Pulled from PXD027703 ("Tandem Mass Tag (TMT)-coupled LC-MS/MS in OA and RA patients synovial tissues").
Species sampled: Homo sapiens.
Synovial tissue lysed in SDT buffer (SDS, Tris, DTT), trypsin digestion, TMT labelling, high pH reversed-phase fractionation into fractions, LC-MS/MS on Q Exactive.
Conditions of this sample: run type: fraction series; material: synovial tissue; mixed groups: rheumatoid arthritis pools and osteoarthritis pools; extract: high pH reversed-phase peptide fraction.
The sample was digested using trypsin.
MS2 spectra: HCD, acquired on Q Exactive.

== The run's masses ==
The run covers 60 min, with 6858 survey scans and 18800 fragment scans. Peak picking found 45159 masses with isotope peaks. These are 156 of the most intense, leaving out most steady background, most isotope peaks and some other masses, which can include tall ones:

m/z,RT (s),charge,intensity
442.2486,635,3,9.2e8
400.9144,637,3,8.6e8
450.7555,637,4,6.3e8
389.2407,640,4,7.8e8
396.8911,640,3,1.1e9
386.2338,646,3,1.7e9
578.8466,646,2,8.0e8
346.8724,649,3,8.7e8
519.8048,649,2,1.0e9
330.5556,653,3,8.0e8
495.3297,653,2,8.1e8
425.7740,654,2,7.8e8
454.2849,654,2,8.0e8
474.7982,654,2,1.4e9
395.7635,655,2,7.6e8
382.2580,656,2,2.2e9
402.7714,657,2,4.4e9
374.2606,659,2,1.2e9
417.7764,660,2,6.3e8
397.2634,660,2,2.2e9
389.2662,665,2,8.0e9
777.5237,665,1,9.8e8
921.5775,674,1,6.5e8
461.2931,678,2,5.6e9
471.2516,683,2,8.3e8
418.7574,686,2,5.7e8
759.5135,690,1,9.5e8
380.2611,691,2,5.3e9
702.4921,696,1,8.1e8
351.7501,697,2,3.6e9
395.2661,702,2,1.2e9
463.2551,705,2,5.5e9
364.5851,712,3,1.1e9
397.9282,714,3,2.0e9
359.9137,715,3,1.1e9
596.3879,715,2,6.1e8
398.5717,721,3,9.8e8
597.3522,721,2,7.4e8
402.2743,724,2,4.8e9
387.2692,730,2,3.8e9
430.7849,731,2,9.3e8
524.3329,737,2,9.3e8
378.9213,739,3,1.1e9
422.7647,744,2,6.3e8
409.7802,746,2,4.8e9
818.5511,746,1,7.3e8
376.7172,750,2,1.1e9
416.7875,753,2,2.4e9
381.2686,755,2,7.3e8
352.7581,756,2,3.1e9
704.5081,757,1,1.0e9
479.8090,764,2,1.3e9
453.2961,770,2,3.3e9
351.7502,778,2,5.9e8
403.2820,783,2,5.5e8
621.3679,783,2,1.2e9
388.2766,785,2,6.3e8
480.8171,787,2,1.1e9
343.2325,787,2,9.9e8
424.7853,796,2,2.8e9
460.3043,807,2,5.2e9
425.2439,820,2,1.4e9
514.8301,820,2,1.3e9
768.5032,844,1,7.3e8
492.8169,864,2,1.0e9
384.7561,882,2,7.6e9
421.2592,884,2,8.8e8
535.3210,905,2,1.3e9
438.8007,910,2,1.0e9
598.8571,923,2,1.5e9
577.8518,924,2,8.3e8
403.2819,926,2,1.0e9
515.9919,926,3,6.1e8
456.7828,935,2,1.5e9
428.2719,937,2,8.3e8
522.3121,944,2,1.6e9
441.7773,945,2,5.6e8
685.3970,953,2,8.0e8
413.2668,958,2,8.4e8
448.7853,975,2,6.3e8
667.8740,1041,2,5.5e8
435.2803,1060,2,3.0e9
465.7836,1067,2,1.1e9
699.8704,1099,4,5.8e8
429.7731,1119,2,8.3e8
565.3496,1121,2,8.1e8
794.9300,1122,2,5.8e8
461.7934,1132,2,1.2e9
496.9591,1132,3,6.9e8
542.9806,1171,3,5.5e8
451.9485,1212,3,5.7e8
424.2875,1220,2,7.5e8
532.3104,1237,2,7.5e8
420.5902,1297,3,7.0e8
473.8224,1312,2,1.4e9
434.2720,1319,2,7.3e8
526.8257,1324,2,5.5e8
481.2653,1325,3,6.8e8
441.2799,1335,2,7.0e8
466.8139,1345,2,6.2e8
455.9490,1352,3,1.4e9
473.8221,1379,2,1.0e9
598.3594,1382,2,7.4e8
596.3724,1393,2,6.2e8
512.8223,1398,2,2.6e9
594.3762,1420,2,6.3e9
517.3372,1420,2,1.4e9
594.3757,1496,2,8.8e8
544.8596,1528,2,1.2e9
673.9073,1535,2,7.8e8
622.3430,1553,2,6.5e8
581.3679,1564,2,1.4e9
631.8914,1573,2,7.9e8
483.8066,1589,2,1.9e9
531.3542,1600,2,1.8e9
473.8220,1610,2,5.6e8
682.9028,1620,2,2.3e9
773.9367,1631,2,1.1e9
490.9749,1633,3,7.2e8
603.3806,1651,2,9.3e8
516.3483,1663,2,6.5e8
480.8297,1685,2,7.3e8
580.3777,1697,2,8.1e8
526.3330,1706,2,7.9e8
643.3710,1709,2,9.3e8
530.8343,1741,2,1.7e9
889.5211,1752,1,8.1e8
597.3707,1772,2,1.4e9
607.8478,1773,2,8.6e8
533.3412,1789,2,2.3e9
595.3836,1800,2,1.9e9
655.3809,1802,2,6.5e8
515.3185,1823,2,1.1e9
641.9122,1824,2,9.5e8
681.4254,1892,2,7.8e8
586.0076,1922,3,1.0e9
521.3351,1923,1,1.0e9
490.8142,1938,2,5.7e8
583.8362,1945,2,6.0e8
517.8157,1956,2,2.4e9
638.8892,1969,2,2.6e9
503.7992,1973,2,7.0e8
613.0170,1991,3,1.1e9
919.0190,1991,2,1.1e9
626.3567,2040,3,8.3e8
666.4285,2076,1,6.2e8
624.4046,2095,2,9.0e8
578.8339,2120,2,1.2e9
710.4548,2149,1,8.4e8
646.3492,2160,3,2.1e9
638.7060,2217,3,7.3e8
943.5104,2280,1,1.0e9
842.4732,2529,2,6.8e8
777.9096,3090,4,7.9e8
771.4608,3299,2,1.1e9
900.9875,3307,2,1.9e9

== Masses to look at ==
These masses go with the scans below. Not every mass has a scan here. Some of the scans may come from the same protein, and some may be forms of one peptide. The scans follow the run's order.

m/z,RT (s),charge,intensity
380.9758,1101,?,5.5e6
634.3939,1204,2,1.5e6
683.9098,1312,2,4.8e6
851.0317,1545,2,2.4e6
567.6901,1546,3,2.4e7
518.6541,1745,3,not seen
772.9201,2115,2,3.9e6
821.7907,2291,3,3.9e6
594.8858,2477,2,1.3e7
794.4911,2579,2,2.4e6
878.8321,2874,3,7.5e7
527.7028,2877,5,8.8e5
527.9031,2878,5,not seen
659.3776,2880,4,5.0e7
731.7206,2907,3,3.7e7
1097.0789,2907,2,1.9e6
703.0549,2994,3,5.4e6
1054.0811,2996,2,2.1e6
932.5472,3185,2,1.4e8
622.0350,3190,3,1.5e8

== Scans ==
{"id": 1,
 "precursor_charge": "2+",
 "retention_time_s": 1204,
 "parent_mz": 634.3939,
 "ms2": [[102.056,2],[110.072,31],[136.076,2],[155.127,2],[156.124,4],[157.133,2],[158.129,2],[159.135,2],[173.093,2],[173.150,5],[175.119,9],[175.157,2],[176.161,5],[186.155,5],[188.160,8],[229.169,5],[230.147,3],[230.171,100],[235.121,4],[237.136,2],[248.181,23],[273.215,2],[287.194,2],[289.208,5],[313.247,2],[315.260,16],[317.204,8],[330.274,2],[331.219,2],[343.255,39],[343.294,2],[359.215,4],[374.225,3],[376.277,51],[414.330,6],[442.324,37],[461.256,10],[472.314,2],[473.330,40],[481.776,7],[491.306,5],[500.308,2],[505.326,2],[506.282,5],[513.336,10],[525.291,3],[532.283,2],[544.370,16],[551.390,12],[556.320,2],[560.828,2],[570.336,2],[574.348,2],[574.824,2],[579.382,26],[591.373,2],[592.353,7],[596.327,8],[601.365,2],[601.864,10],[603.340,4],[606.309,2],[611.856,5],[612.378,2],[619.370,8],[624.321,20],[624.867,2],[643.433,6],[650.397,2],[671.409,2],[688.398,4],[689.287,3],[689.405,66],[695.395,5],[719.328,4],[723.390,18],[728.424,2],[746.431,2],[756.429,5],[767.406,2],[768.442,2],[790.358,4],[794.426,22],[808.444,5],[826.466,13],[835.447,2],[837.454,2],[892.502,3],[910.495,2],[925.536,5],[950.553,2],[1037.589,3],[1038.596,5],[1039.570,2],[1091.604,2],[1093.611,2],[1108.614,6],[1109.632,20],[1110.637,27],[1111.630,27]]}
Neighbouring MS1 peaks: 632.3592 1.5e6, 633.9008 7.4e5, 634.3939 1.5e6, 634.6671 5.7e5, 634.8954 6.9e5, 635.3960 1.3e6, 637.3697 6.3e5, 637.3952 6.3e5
Marked peaks: cleaved tag = 230.171, y4 = 689.405, y1 = 376.277, b1 = 343.255, b2 = 442.324, immonium H = 110.072, b3 = 579.382, a1 = 315.260, y5 = 826.466, a3 = 551.390, y3 = 592.353, a2 = 414.330, y2 = 491.306, y6 = 925.536
Putative peptide: (tmt)-LVHPTDK(tmt) (prob. 99%)
Source protein: Cytoplasmic FMR1-interacting protein 1 (CYFIP1, Q7L576) (or a close relative)

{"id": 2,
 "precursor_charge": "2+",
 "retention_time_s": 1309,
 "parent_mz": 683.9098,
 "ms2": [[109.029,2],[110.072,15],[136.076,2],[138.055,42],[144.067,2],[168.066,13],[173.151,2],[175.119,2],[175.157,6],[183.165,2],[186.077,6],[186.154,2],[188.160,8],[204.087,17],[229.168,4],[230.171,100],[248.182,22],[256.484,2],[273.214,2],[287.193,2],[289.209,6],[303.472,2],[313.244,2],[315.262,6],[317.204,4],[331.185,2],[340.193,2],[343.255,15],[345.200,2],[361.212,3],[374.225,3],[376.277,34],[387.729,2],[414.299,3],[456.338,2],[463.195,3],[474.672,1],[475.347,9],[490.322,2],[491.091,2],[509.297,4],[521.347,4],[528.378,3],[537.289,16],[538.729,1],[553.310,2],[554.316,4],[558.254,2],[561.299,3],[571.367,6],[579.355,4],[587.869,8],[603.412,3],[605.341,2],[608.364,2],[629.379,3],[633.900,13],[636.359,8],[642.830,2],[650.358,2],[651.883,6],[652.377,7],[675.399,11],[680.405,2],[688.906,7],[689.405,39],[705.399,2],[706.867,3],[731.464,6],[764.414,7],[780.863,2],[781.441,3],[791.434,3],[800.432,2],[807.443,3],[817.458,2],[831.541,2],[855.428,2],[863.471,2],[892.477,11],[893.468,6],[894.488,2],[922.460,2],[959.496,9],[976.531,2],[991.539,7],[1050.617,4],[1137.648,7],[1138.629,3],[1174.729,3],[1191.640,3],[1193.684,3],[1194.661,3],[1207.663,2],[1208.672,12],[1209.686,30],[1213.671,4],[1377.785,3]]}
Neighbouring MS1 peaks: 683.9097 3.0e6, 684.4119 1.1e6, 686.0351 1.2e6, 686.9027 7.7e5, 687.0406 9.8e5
Marked peaks: cleaved tag = 230.171, y1 = 376.277, b3 = 537.289, b6 = 892.477, precursor-NH3(2+) = 675.399, y2 = 475.347, b4 = 636.359, b7 = 991.539, b5 = 764.414, a1 = 289.209, y4 = 731.464, y7 = 1050.617, a3 = 509.297, b1 = 317.204, y3 = 603.412, b2 = 374.225, a4 = 608.364, immonium Y = 136.076
Putative peptide: (tmt)-SGYVQQVK(tmt) (prob. 99%)
Source protein: Fumarate hydratase, mitochondrial (FH, P07954)

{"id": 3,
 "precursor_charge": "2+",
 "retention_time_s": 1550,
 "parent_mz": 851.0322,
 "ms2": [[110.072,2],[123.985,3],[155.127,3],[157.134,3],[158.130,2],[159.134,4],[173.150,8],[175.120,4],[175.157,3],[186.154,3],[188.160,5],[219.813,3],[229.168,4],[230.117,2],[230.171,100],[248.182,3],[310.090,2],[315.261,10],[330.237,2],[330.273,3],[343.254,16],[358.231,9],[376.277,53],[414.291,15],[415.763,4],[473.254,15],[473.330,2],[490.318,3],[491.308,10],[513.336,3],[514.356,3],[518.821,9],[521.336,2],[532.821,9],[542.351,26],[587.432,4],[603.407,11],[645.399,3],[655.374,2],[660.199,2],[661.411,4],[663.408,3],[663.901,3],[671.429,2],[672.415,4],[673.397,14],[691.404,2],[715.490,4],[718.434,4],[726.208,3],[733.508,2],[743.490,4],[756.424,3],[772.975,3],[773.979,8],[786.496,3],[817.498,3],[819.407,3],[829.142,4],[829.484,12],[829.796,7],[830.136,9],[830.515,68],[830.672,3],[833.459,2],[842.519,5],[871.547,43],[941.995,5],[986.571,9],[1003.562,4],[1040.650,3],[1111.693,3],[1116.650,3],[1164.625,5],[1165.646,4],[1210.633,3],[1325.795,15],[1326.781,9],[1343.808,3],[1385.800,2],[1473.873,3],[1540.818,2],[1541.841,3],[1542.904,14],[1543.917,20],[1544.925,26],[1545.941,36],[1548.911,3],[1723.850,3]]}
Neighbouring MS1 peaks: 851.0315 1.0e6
Marked peaks: cleaved tag = 230.171, b3 = 830.515, y1 = 376.277, y6 = 871.547, b8 = 1325.795, y2 = 491.308, y7 = 986.571, y8-NH3 = 1326.781, b1 = 358.231, precursor-NH3(2+) = 842.519, y4 = 661.411, b2 = 715.490, y8(2+) = 672.415, b6 = 1111.693, b5 = 1040.650, y8-NH3(2+) = 663.901, y8 = 1343.808, b8(2+) = 663.408, a1 = 330.237
Putative peptide: (tmt)-QK(tmt)DPLAVDK(tmt) (prob. 99%)
Source protein: Protein S100-A10 (S100A10, P60903)

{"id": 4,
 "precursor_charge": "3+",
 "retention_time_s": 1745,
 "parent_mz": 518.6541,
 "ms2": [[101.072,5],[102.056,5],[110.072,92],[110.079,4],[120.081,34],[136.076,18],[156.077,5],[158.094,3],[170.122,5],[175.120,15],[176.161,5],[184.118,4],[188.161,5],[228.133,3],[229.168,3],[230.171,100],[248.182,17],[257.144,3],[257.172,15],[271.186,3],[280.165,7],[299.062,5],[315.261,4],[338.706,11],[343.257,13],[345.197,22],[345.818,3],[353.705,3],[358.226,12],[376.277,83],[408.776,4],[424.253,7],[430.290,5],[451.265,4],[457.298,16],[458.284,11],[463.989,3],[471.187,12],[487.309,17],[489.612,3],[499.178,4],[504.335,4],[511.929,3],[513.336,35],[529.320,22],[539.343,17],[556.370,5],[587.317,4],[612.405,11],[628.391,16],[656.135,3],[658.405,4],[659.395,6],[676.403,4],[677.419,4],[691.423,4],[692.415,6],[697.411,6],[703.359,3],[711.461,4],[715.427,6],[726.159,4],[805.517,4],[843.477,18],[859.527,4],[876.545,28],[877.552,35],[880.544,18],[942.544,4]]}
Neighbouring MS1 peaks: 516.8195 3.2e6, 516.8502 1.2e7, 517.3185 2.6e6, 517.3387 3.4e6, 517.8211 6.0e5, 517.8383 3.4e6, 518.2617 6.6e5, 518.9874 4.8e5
Marked peaks: cleaved tag = 230.171, immonium H = 110.072, y1 = 376.277, y2 = 513.336, b3 = 529.320, b1 = 345.197, b6 = 843.477, b4 = 628.391, y2(2+) = 257.172, y3 = 612.405, b2 = 458.284, b5-H2O = 697.411, b5 = 715.427, a2 = 430.290, immonium Q = 101.072, y4 = 711.461, b7 = 942.544, QV internal = 228.133
Putative peptide: (tmt)-N(deam)LAVSQVVHK(tmt) (prob. 99%)
Source protein: Alpha-1-antichymotrypsin (SERPINA3, P01011)

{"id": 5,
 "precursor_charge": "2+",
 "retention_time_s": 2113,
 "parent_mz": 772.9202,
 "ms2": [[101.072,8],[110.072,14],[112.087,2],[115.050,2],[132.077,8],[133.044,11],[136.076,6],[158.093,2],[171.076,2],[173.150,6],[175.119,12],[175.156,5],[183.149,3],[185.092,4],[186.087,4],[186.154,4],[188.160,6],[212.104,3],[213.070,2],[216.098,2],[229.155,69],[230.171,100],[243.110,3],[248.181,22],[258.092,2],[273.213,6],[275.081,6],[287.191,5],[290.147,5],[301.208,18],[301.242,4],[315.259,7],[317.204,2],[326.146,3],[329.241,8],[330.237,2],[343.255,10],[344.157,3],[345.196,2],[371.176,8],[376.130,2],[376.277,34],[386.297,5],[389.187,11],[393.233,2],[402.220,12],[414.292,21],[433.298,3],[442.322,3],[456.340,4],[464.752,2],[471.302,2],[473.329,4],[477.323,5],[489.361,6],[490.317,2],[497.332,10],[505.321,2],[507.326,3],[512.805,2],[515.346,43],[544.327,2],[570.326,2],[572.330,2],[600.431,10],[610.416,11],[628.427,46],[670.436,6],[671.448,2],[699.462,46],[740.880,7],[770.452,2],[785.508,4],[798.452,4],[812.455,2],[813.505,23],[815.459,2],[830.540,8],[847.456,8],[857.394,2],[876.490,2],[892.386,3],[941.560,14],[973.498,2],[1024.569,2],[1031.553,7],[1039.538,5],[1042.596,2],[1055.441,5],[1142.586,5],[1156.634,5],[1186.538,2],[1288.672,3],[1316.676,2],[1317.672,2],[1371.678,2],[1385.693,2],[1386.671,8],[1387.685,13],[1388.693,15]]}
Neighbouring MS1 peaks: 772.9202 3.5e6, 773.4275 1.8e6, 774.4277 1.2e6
Marked peaks: cleaved tag = 230.171, y2 = 229.155, b5 = 699.462, b4 = 628.427, b3 = 515.346, b6 = 813.505, b2 = 414.292, b1 = 301.208, b7 = 941.560, b4-H2O = 610.416, immonium C(cam) = 133.044, y3 = 389.187, b3-H2O = 497.332, a4 = 600.431, immonium Q = 101.072, y3-H2O = 371.176, a1 = 273.213, b9 = 1156.634, a2 = 386.297, a6 = 785.508, NQT internal = 344.157, NQT-H2O internal = 326.146, TNC(cam) internal = 376.130, b8 = 1042.596, b10 M+1 = 1317.672, b10 = 1316.676
Putative peptide: (tmt)-AITIANQTNC(cam)PL (prob. 99%)
Source protein: Dihydropyrimidinase-related protein 2 (DPYSL2, Q16555)

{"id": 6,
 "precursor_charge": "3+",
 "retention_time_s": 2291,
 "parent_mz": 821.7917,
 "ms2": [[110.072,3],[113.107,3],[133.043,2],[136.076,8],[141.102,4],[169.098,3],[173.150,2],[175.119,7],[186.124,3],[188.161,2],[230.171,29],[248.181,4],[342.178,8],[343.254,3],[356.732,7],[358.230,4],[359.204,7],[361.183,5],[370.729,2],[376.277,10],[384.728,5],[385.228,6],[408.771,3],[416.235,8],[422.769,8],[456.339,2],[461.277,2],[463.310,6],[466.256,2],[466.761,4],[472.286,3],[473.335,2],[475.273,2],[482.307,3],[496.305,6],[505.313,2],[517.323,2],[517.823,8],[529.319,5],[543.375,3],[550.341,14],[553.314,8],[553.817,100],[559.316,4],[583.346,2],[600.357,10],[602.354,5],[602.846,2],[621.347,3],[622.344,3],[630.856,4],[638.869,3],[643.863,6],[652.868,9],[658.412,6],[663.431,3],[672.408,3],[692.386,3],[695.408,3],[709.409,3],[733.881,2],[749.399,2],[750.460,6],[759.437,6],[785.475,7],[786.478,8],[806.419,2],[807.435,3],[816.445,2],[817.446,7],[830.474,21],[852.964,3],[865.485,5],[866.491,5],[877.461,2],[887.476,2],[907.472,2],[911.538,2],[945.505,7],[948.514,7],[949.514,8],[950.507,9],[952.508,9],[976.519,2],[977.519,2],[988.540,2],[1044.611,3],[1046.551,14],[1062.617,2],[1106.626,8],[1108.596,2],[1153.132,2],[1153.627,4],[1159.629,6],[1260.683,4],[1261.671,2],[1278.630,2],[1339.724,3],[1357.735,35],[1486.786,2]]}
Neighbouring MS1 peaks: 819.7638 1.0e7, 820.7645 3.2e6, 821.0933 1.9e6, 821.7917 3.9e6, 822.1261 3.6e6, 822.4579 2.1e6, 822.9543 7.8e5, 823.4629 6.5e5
Marked peaks: b5(2+) = 553.817, y13 = 1357.735, cleaved tag = 230.171, y8 = 830.474, y10 = 1046.551, b7(2+) = 652.868, b5 = 1106.626, y3-NH3 = 342.178, b3(2+) = 422.769, y1 = 175.119, y3 = 359.204, y9 = 945.505, b10(2+) = 817.446, b7-H2O(2+) = 643.863, y11 = 1159.629, y7 = 759.437, b4(2+) = 496.305, y5 = 559.316, b1 = 358.230, y12 = 1260.683, y13-H2O = 1339.724, b8(2+) = 709.409, y6 = 672.408, y4 = 472.286, b11(2+) = 852.964, b12-H2O(2+) = 887.476
Putative peptide: (tmt)-QK(tmt)EFDPTITDASLSLPSR (prob. 99%)
Source protein: Caldesmon (CALD1, Q05682)

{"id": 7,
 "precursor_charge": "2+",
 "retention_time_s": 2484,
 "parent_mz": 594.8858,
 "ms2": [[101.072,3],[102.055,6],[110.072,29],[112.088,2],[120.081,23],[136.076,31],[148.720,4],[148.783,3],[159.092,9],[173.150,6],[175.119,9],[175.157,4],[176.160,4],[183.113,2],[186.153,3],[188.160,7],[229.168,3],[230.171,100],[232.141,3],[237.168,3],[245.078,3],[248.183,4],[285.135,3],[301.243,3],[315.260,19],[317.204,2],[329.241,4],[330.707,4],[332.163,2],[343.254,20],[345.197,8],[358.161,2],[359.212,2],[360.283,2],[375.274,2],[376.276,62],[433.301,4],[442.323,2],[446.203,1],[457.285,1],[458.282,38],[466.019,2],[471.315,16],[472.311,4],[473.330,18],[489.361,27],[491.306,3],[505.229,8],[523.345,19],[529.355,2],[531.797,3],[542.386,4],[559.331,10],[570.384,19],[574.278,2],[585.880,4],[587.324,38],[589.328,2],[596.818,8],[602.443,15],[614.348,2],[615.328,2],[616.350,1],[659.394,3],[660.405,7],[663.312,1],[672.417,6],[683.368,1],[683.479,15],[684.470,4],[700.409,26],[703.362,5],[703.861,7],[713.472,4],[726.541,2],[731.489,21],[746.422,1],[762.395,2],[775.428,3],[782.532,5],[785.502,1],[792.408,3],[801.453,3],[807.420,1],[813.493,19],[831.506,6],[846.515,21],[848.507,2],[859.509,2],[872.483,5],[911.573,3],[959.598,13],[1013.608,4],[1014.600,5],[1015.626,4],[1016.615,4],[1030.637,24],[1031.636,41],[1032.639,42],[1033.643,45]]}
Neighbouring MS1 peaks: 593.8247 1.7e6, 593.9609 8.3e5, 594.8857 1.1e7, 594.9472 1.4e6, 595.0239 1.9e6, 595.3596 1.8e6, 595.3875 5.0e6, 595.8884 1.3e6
Marked peaks: none made
Putative peptide: no peptide assigned
Seems to contain ions of: (tmt)-IQVLVEPDHFK(tmt) (3+, m/z 595.02): y1 = 376.276, b2 = 471.315, y2 = 523.345, b3 = 570.384, y3 = 660.405, y4 = 775.428, b5 = 782.532, y5 = 872.483, b6 = 911.573

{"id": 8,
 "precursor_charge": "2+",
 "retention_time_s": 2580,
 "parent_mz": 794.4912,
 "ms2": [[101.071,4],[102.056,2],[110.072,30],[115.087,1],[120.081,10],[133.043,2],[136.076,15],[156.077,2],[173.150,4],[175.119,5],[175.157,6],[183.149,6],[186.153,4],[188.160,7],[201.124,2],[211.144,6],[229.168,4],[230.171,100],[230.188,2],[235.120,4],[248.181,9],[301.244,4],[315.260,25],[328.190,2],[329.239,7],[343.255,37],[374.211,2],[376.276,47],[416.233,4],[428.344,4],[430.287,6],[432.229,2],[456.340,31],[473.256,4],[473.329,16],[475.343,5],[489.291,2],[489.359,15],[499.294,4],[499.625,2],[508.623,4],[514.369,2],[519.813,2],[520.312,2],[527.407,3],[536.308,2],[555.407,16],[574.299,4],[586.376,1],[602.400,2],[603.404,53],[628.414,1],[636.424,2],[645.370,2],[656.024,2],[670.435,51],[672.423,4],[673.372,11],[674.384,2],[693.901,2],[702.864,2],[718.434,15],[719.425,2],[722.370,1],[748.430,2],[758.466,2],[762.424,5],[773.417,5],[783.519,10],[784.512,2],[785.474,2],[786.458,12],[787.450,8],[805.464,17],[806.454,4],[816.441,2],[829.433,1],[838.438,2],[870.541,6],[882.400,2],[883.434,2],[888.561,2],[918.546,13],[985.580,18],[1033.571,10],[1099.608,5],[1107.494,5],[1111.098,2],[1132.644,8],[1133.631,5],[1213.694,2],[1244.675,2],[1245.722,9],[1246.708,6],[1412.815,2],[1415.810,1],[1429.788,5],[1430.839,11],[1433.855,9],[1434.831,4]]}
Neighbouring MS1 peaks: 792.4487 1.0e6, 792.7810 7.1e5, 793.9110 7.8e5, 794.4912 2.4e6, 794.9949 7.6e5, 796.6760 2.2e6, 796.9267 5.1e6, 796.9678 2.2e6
Marked peaks: cleaved tag = 230.171, y3 = 603.404, b4 = 670.435, y1 = 376.276, b1 = 343.255, b2 = 456.340, a1 = 315.260, b7 = 985.580, y5 = 805.464, b3 = 555.407, y2 = 489.359, y4 = 718.434, y6 = 918.546, b5 = 783.519, y7 = 1033.571, y9 = 1245.722, y8 = 1132.644, y5-H2O = 787.450, a2 = 428.344, a3 = 527.407, IS internal = 201.124, LVD internal = 328.190, y3-NH3 = 586.376
Putative peptide: (tmt)-ILVDISN(deam)NLK(tmt) (prob. 99%)
Source protein: Metalloreductase STEAP4 (STEAP4, Q687X5)

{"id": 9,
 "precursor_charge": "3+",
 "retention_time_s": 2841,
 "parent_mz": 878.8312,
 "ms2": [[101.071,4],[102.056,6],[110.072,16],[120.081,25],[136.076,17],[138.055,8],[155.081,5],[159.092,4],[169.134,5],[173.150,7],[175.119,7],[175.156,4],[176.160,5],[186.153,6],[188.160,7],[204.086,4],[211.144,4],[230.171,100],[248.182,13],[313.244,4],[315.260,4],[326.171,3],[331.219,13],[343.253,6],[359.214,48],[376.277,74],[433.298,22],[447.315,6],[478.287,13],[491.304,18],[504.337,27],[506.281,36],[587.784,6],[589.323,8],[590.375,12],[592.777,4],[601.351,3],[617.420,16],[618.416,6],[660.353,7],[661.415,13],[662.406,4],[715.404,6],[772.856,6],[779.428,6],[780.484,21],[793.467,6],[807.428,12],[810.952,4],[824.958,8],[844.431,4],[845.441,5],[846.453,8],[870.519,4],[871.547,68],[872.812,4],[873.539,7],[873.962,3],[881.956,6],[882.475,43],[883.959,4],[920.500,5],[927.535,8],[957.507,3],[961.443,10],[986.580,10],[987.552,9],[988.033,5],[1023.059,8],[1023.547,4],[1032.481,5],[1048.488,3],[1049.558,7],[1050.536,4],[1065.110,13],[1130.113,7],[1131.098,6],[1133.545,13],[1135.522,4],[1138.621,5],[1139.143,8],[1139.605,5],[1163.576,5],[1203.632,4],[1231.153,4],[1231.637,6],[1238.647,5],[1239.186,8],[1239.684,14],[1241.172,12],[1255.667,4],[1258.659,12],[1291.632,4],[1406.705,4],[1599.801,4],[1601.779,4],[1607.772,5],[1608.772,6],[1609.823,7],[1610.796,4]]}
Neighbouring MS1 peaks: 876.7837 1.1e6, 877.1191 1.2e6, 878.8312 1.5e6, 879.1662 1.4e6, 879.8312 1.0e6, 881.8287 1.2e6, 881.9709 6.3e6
Against scan 3, the neutral mass is about 933.42 Da heavier. Shared peaks include scan 3's y1, y2, y4, y6 and y7. Shifted by that mass, divided by the ion's charge: that scan's b1 to 1291.632 (b9 here), b8(2+) to 1130.113 (b16(2+) here).
Marked peaks: cleaved tag = 230.171, y1 = 376.277, y6 = 871.547, b1 = 359.214, b11(2+) = 882.475, b2 = 506.281, immonium F = 120.081, y2 = 491.304, y15(2+) = 1065.110, a2 = 478.287, a1 = 331.219, y4 = 661.415, b5 = 807.428, y3 = 590.375, y7 = 986.580, b13(2+) = 987.552, b10(2+) = 824.958, b14(2+) = 1023.059, b7 = 1049.558, b4 = 660.353, b16(2+) = 1130.113, y10(2+) = 793.467, a5 = 779.428, immonium E = 102.056, b6 = 920.500, b8 = 1163.576, y16(2+) = 1138.621, PG internal = 155.081, b9 = 1291.632, PL internal = 211.144, immonium Q = 101.071, precursor-H2O(3+) = 872.812, DPL internal = 326.171, QK(tmt)D internal = 601.351, b11-NH3(2+) = 873.962
Putative peptide: (tmt)-EFPGFLENQK(tmt)DPLAVDK(tmt) (prob. 99%)
Source protein: Protein S100-A10 (S100A10, P60903)

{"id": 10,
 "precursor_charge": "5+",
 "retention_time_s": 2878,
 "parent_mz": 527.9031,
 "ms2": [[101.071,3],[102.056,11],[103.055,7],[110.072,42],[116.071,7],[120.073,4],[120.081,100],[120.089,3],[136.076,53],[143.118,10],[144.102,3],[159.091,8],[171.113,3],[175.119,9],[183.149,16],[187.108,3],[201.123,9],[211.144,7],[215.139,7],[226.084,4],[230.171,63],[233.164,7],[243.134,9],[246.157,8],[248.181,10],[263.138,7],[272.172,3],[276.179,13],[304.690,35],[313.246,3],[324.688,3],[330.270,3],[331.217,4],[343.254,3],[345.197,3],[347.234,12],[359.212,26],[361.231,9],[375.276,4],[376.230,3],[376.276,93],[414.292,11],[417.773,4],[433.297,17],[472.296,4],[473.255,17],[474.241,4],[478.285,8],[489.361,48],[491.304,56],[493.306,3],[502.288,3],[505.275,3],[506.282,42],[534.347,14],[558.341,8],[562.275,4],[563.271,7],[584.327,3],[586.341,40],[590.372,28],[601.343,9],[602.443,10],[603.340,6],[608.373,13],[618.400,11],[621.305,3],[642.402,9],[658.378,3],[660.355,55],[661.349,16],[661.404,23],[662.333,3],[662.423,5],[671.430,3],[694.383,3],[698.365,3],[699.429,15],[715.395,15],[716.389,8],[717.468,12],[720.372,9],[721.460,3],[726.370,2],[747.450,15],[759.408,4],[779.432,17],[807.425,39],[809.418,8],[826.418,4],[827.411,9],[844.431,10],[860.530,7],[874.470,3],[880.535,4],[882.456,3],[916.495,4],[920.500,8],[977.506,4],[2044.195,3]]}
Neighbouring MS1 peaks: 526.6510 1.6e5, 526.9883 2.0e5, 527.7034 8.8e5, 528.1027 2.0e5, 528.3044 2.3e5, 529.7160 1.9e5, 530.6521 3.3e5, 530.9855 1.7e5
Marked peaks: immonium F = 120.081, y1 = 376.276, cleaved tag = 230.171, y2 = 491.304, b4 = 660.355, b2 = 506.282, b5 = 807.425, y3 = 590.372, b1 = 359.212, y4 = 661.404, a5 = 779.432, NQK(tmt)D internal = 715.395, immonium E = 102.056, y2(2+) = 246.157, b6 = 920.500, a2 = 478.285, b3 = 603.340, a1 = 331.217, immonium Q = 101.071
Putative peptide: (tmt)-EFPGFLENQK(tmt)DPLAVDK(tmt) at M+1 (prob. 98%)
Source protein: Protein S100-A10 (S100A10, P60903)

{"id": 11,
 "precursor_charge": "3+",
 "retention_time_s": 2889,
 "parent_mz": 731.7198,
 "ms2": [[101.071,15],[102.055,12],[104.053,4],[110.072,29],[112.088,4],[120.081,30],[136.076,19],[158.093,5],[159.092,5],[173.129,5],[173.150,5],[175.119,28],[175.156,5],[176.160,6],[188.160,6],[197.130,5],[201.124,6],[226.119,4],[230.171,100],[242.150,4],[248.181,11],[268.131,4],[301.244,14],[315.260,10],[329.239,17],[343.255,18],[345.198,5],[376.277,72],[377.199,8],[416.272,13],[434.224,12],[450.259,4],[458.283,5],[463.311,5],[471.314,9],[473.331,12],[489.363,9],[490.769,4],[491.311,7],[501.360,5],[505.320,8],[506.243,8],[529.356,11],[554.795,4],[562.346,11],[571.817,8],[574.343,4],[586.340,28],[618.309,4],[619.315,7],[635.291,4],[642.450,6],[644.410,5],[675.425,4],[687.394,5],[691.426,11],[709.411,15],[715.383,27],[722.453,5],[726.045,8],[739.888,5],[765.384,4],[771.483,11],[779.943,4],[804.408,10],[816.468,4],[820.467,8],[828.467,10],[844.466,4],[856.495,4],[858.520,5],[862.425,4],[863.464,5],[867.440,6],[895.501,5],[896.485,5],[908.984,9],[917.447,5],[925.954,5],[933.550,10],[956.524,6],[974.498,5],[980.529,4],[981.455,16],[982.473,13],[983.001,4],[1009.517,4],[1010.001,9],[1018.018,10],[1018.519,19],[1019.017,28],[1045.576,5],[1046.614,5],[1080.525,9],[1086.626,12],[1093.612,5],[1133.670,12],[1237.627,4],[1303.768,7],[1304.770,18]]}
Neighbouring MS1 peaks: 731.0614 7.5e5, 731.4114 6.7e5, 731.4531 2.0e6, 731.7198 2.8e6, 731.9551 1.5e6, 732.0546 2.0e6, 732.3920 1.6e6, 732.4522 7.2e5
Marked peaks: cleaved tag = 230.171, b3 = 586.340, y1 = 175.119, b4 = 715.383, b1 = 343.255, immonium Q = 101.071, immonium E = 102.055, y11(2+) = 804.408, a1 = 315.260, b5 = 828.467, b2 = 471.314, b11(2+) = 908.984, y3 = 377.199, y4 = 506.243, precursor-NH3(3+) = 726.045, y8(2+) = 619.315, b6 = 956.524, y13(2+) = 925.954, y1-NH3 = 158.093, a4 = 687.394, y10(2+) = 739.888, y13-NH3(2+) = 917.447, b12(2+) = 974.498, immonium M = 104.053, y8 = 1237.627, b10(2+) = 844.466, immonium R-NH3 = 112.088, y5 = 635.291, b9(2+) = 779.943
Putative peptide: (tmt)-LQDEIQNMK(tmt)EEMAR (prob. 99%)
Source protein: Vimentin (VIM, P08670)

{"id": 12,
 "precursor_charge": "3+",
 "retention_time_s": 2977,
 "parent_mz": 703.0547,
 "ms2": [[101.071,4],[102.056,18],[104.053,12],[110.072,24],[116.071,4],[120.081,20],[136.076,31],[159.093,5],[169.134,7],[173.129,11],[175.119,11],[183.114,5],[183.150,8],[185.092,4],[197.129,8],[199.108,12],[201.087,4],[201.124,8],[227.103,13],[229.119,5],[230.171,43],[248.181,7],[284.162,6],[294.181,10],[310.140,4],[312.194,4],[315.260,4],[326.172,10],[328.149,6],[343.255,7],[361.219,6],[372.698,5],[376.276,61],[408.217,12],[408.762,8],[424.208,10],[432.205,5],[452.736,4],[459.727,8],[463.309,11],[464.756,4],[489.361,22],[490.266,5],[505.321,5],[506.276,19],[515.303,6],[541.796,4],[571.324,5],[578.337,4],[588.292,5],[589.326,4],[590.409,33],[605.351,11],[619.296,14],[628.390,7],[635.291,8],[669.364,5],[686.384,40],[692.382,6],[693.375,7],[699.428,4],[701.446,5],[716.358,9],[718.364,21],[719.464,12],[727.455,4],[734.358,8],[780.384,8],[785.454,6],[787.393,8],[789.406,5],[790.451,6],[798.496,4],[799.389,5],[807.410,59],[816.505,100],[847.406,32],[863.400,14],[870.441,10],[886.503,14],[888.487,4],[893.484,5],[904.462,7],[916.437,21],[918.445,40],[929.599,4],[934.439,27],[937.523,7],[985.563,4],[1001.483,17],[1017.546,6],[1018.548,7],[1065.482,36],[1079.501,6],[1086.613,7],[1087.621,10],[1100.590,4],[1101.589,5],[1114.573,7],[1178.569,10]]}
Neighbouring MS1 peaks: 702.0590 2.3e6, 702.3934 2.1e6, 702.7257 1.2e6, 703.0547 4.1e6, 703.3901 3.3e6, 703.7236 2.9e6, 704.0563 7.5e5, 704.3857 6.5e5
Marked peaks: y5 = 816.505, y1 = 376.276, cleaved tag = 230.171, y10-H2O(2+) = 686.384, b6 = 918.445, b7 = 1065.482, y3 = 590.409, b5 = 847.406, y2 = 489.361, b4 = 718.364, immonium E = 102.056, b7-CH4SO = 1001.483, b3 = 619.296, immonium M = 104.053, b8 = 1178.569, y5(2+) = 408.762, b8-CH4SO = 1114.573, PET internal = 328.149, y4-H2O = 701.446, y6 = 929.599, y5-H2O = 798.496, PET-H2O internal = 310.140
Putative peptide: (tmt)-MEEVEAM(ox)LLPETLK(tmt) (prob. 99%)
Source protein: Alpha-1-antichymotrypsin (SERPINA3, P01011)

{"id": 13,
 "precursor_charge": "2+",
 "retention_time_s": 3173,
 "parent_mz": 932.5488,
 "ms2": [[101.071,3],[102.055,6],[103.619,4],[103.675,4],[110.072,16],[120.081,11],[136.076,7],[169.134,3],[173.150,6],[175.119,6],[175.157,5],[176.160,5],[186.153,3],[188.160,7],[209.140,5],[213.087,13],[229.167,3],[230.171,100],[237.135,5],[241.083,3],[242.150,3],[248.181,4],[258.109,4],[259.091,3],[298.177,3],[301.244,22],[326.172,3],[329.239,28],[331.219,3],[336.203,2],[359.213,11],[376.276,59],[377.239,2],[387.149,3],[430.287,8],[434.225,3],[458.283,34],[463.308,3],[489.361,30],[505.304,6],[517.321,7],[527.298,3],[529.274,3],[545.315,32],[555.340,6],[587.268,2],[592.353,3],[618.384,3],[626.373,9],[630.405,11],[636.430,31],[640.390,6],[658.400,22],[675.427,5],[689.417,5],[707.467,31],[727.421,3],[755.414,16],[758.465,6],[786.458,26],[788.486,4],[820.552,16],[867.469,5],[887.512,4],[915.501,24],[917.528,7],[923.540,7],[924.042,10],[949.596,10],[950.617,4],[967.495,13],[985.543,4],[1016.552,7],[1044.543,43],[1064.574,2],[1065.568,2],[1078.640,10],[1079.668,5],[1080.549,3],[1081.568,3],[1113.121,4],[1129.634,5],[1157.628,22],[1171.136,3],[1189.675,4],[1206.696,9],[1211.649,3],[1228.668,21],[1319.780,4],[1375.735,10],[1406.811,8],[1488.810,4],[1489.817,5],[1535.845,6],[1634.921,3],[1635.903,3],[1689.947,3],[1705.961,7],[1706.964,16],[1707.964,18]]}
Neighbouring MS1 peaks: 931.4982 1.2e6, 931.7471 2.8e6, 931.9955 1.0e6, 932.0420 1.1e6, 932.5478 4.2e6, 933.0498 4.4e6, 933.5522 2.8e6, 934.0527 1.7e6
Marked peaks: cleaved tag = 230.171, y1 = 376.276, b7 = 1044.543, b2 = 458.283, b3 = 545.315, y4 = 707.467, y3 = 636.430, y2 = 489.361, b1 = 329.239, b5 = 786.458, b6 = 915.501, b8 = 1157.628, a1 = 301.244, b4 = 658.400, b9 = 1228.668, y5 = 820.552, a4 = 630.405, immonium F = 120.081, y6 = 949.596, y7 = 1078.640, b10 = 1375.735, precursor-NH3(2+) = 924.042, y8 = 1206.696, a2 = 430.287, y10 = 1406.811, precursor-H2O(2+) = 923.540, a7 = 1016.552, a3 = 517.321, y11 = 1535.845, immonium E = 102.055, a5 = 758.465, b4-H2O = 640.390, b11 M+1 = 1489.817, a8 = 1129.634, b11 = 1488.810, a6 = 887.512, y9 = 1319.780, y8-NH3 = 1189.675, QE internal = 258.109, immonium Q = 101.071, b9-NH3 = 1211.649, EE internal = 259.091, LQ internal = 242.150, EE-H2O internal = 241.083, QEE internal = 387.149
Putative peptide: (tmt)-VESLQEEIAFLK(tmt) (prob. 99%)
Source protein: Vimentin (VIM, P08670)

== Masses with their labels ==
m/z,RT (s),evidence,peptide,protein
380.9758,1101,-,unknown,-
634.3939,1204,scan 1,(tmt)-LVHPTDK(tmt),CYFIP1 (or a close relative)
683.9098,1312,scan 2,(tmt)-SGYVQQVK(tmt),FH
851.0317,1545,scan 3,(tmt)-QK(tmt)DPLAVDK(tmt),S100A10
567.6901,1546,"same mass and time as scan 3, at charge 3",(tmt)-QK(tmt)DPLAVDK(tmt),S100A10
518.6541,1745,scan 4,(tmt)-N(deam)LAVSQVVHK(tmt),SERPINA3
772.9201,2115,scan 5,(tmt)-AITIANQTNC(cam)PL,DPYSL2
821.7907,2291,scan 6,(tmt)-QK(tmt)EFDPTITDASLSLPSR,CALD1
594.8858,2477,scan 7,unknown,-
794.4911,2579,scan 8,(tmt)-ILVDISN(deam)NLK(tmt),STEAP4
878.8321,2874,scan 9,(tmt)-EFPGFLENQK(tmt)DPLAVDK(tmt),S100A10
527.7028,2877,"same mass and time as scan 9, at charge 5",(tmt)-EFPGFLENQK(tmt)DPLAVDK(tmt),S100A10
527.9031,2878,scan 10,(tmt)-EFPGFLENQK(tmt)DPLAVDK(tmt) at M+1,S100A10
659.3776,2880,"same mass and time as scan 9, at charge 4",(tmt)-EFPGFLENQK(tmt)DPLAVDK(tmt),S100A10
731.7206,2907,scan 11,(tmt)-LQDEIQNMK(tmt)EEMAR,VIM
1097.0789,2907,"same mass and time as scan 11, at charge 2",(tmt)-LQDEIQNMK(tmt)EEMAR,VIM
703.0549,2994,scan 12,(tmt)-MEEVEAM(ox)LLPETLK(tmt),SERPINA3
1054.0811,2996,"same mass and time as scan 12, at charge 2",(tmt)-MEEVEAM(ox)LLPETLK(tmt),SERPINA3
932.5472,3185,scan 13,(tmt)-VESLQEEIAFLK(tmt),VIM
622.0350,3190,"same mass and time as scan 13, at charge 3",(tmt)-VESLQEEIAFLK(tmt),VIM

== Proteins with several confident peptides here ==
- Scans 3, 9 and 10: 2 peptides of Protein S100-A10 (S100A10, P60903). These scans cover residues 38-54 of its 97 residues.
- Scans 4 and 12: 2 peptides of Alpha-1-antichymotrypsin (SERPINA3, P01011). These scans cover residues 284-297 and 351-360 of its 423 residues.
- Scans 11 and 13: 2 peptides of Vimentin (VIM, P08670). These scans cover residues 224-235 and 365-378 of its 466 residues.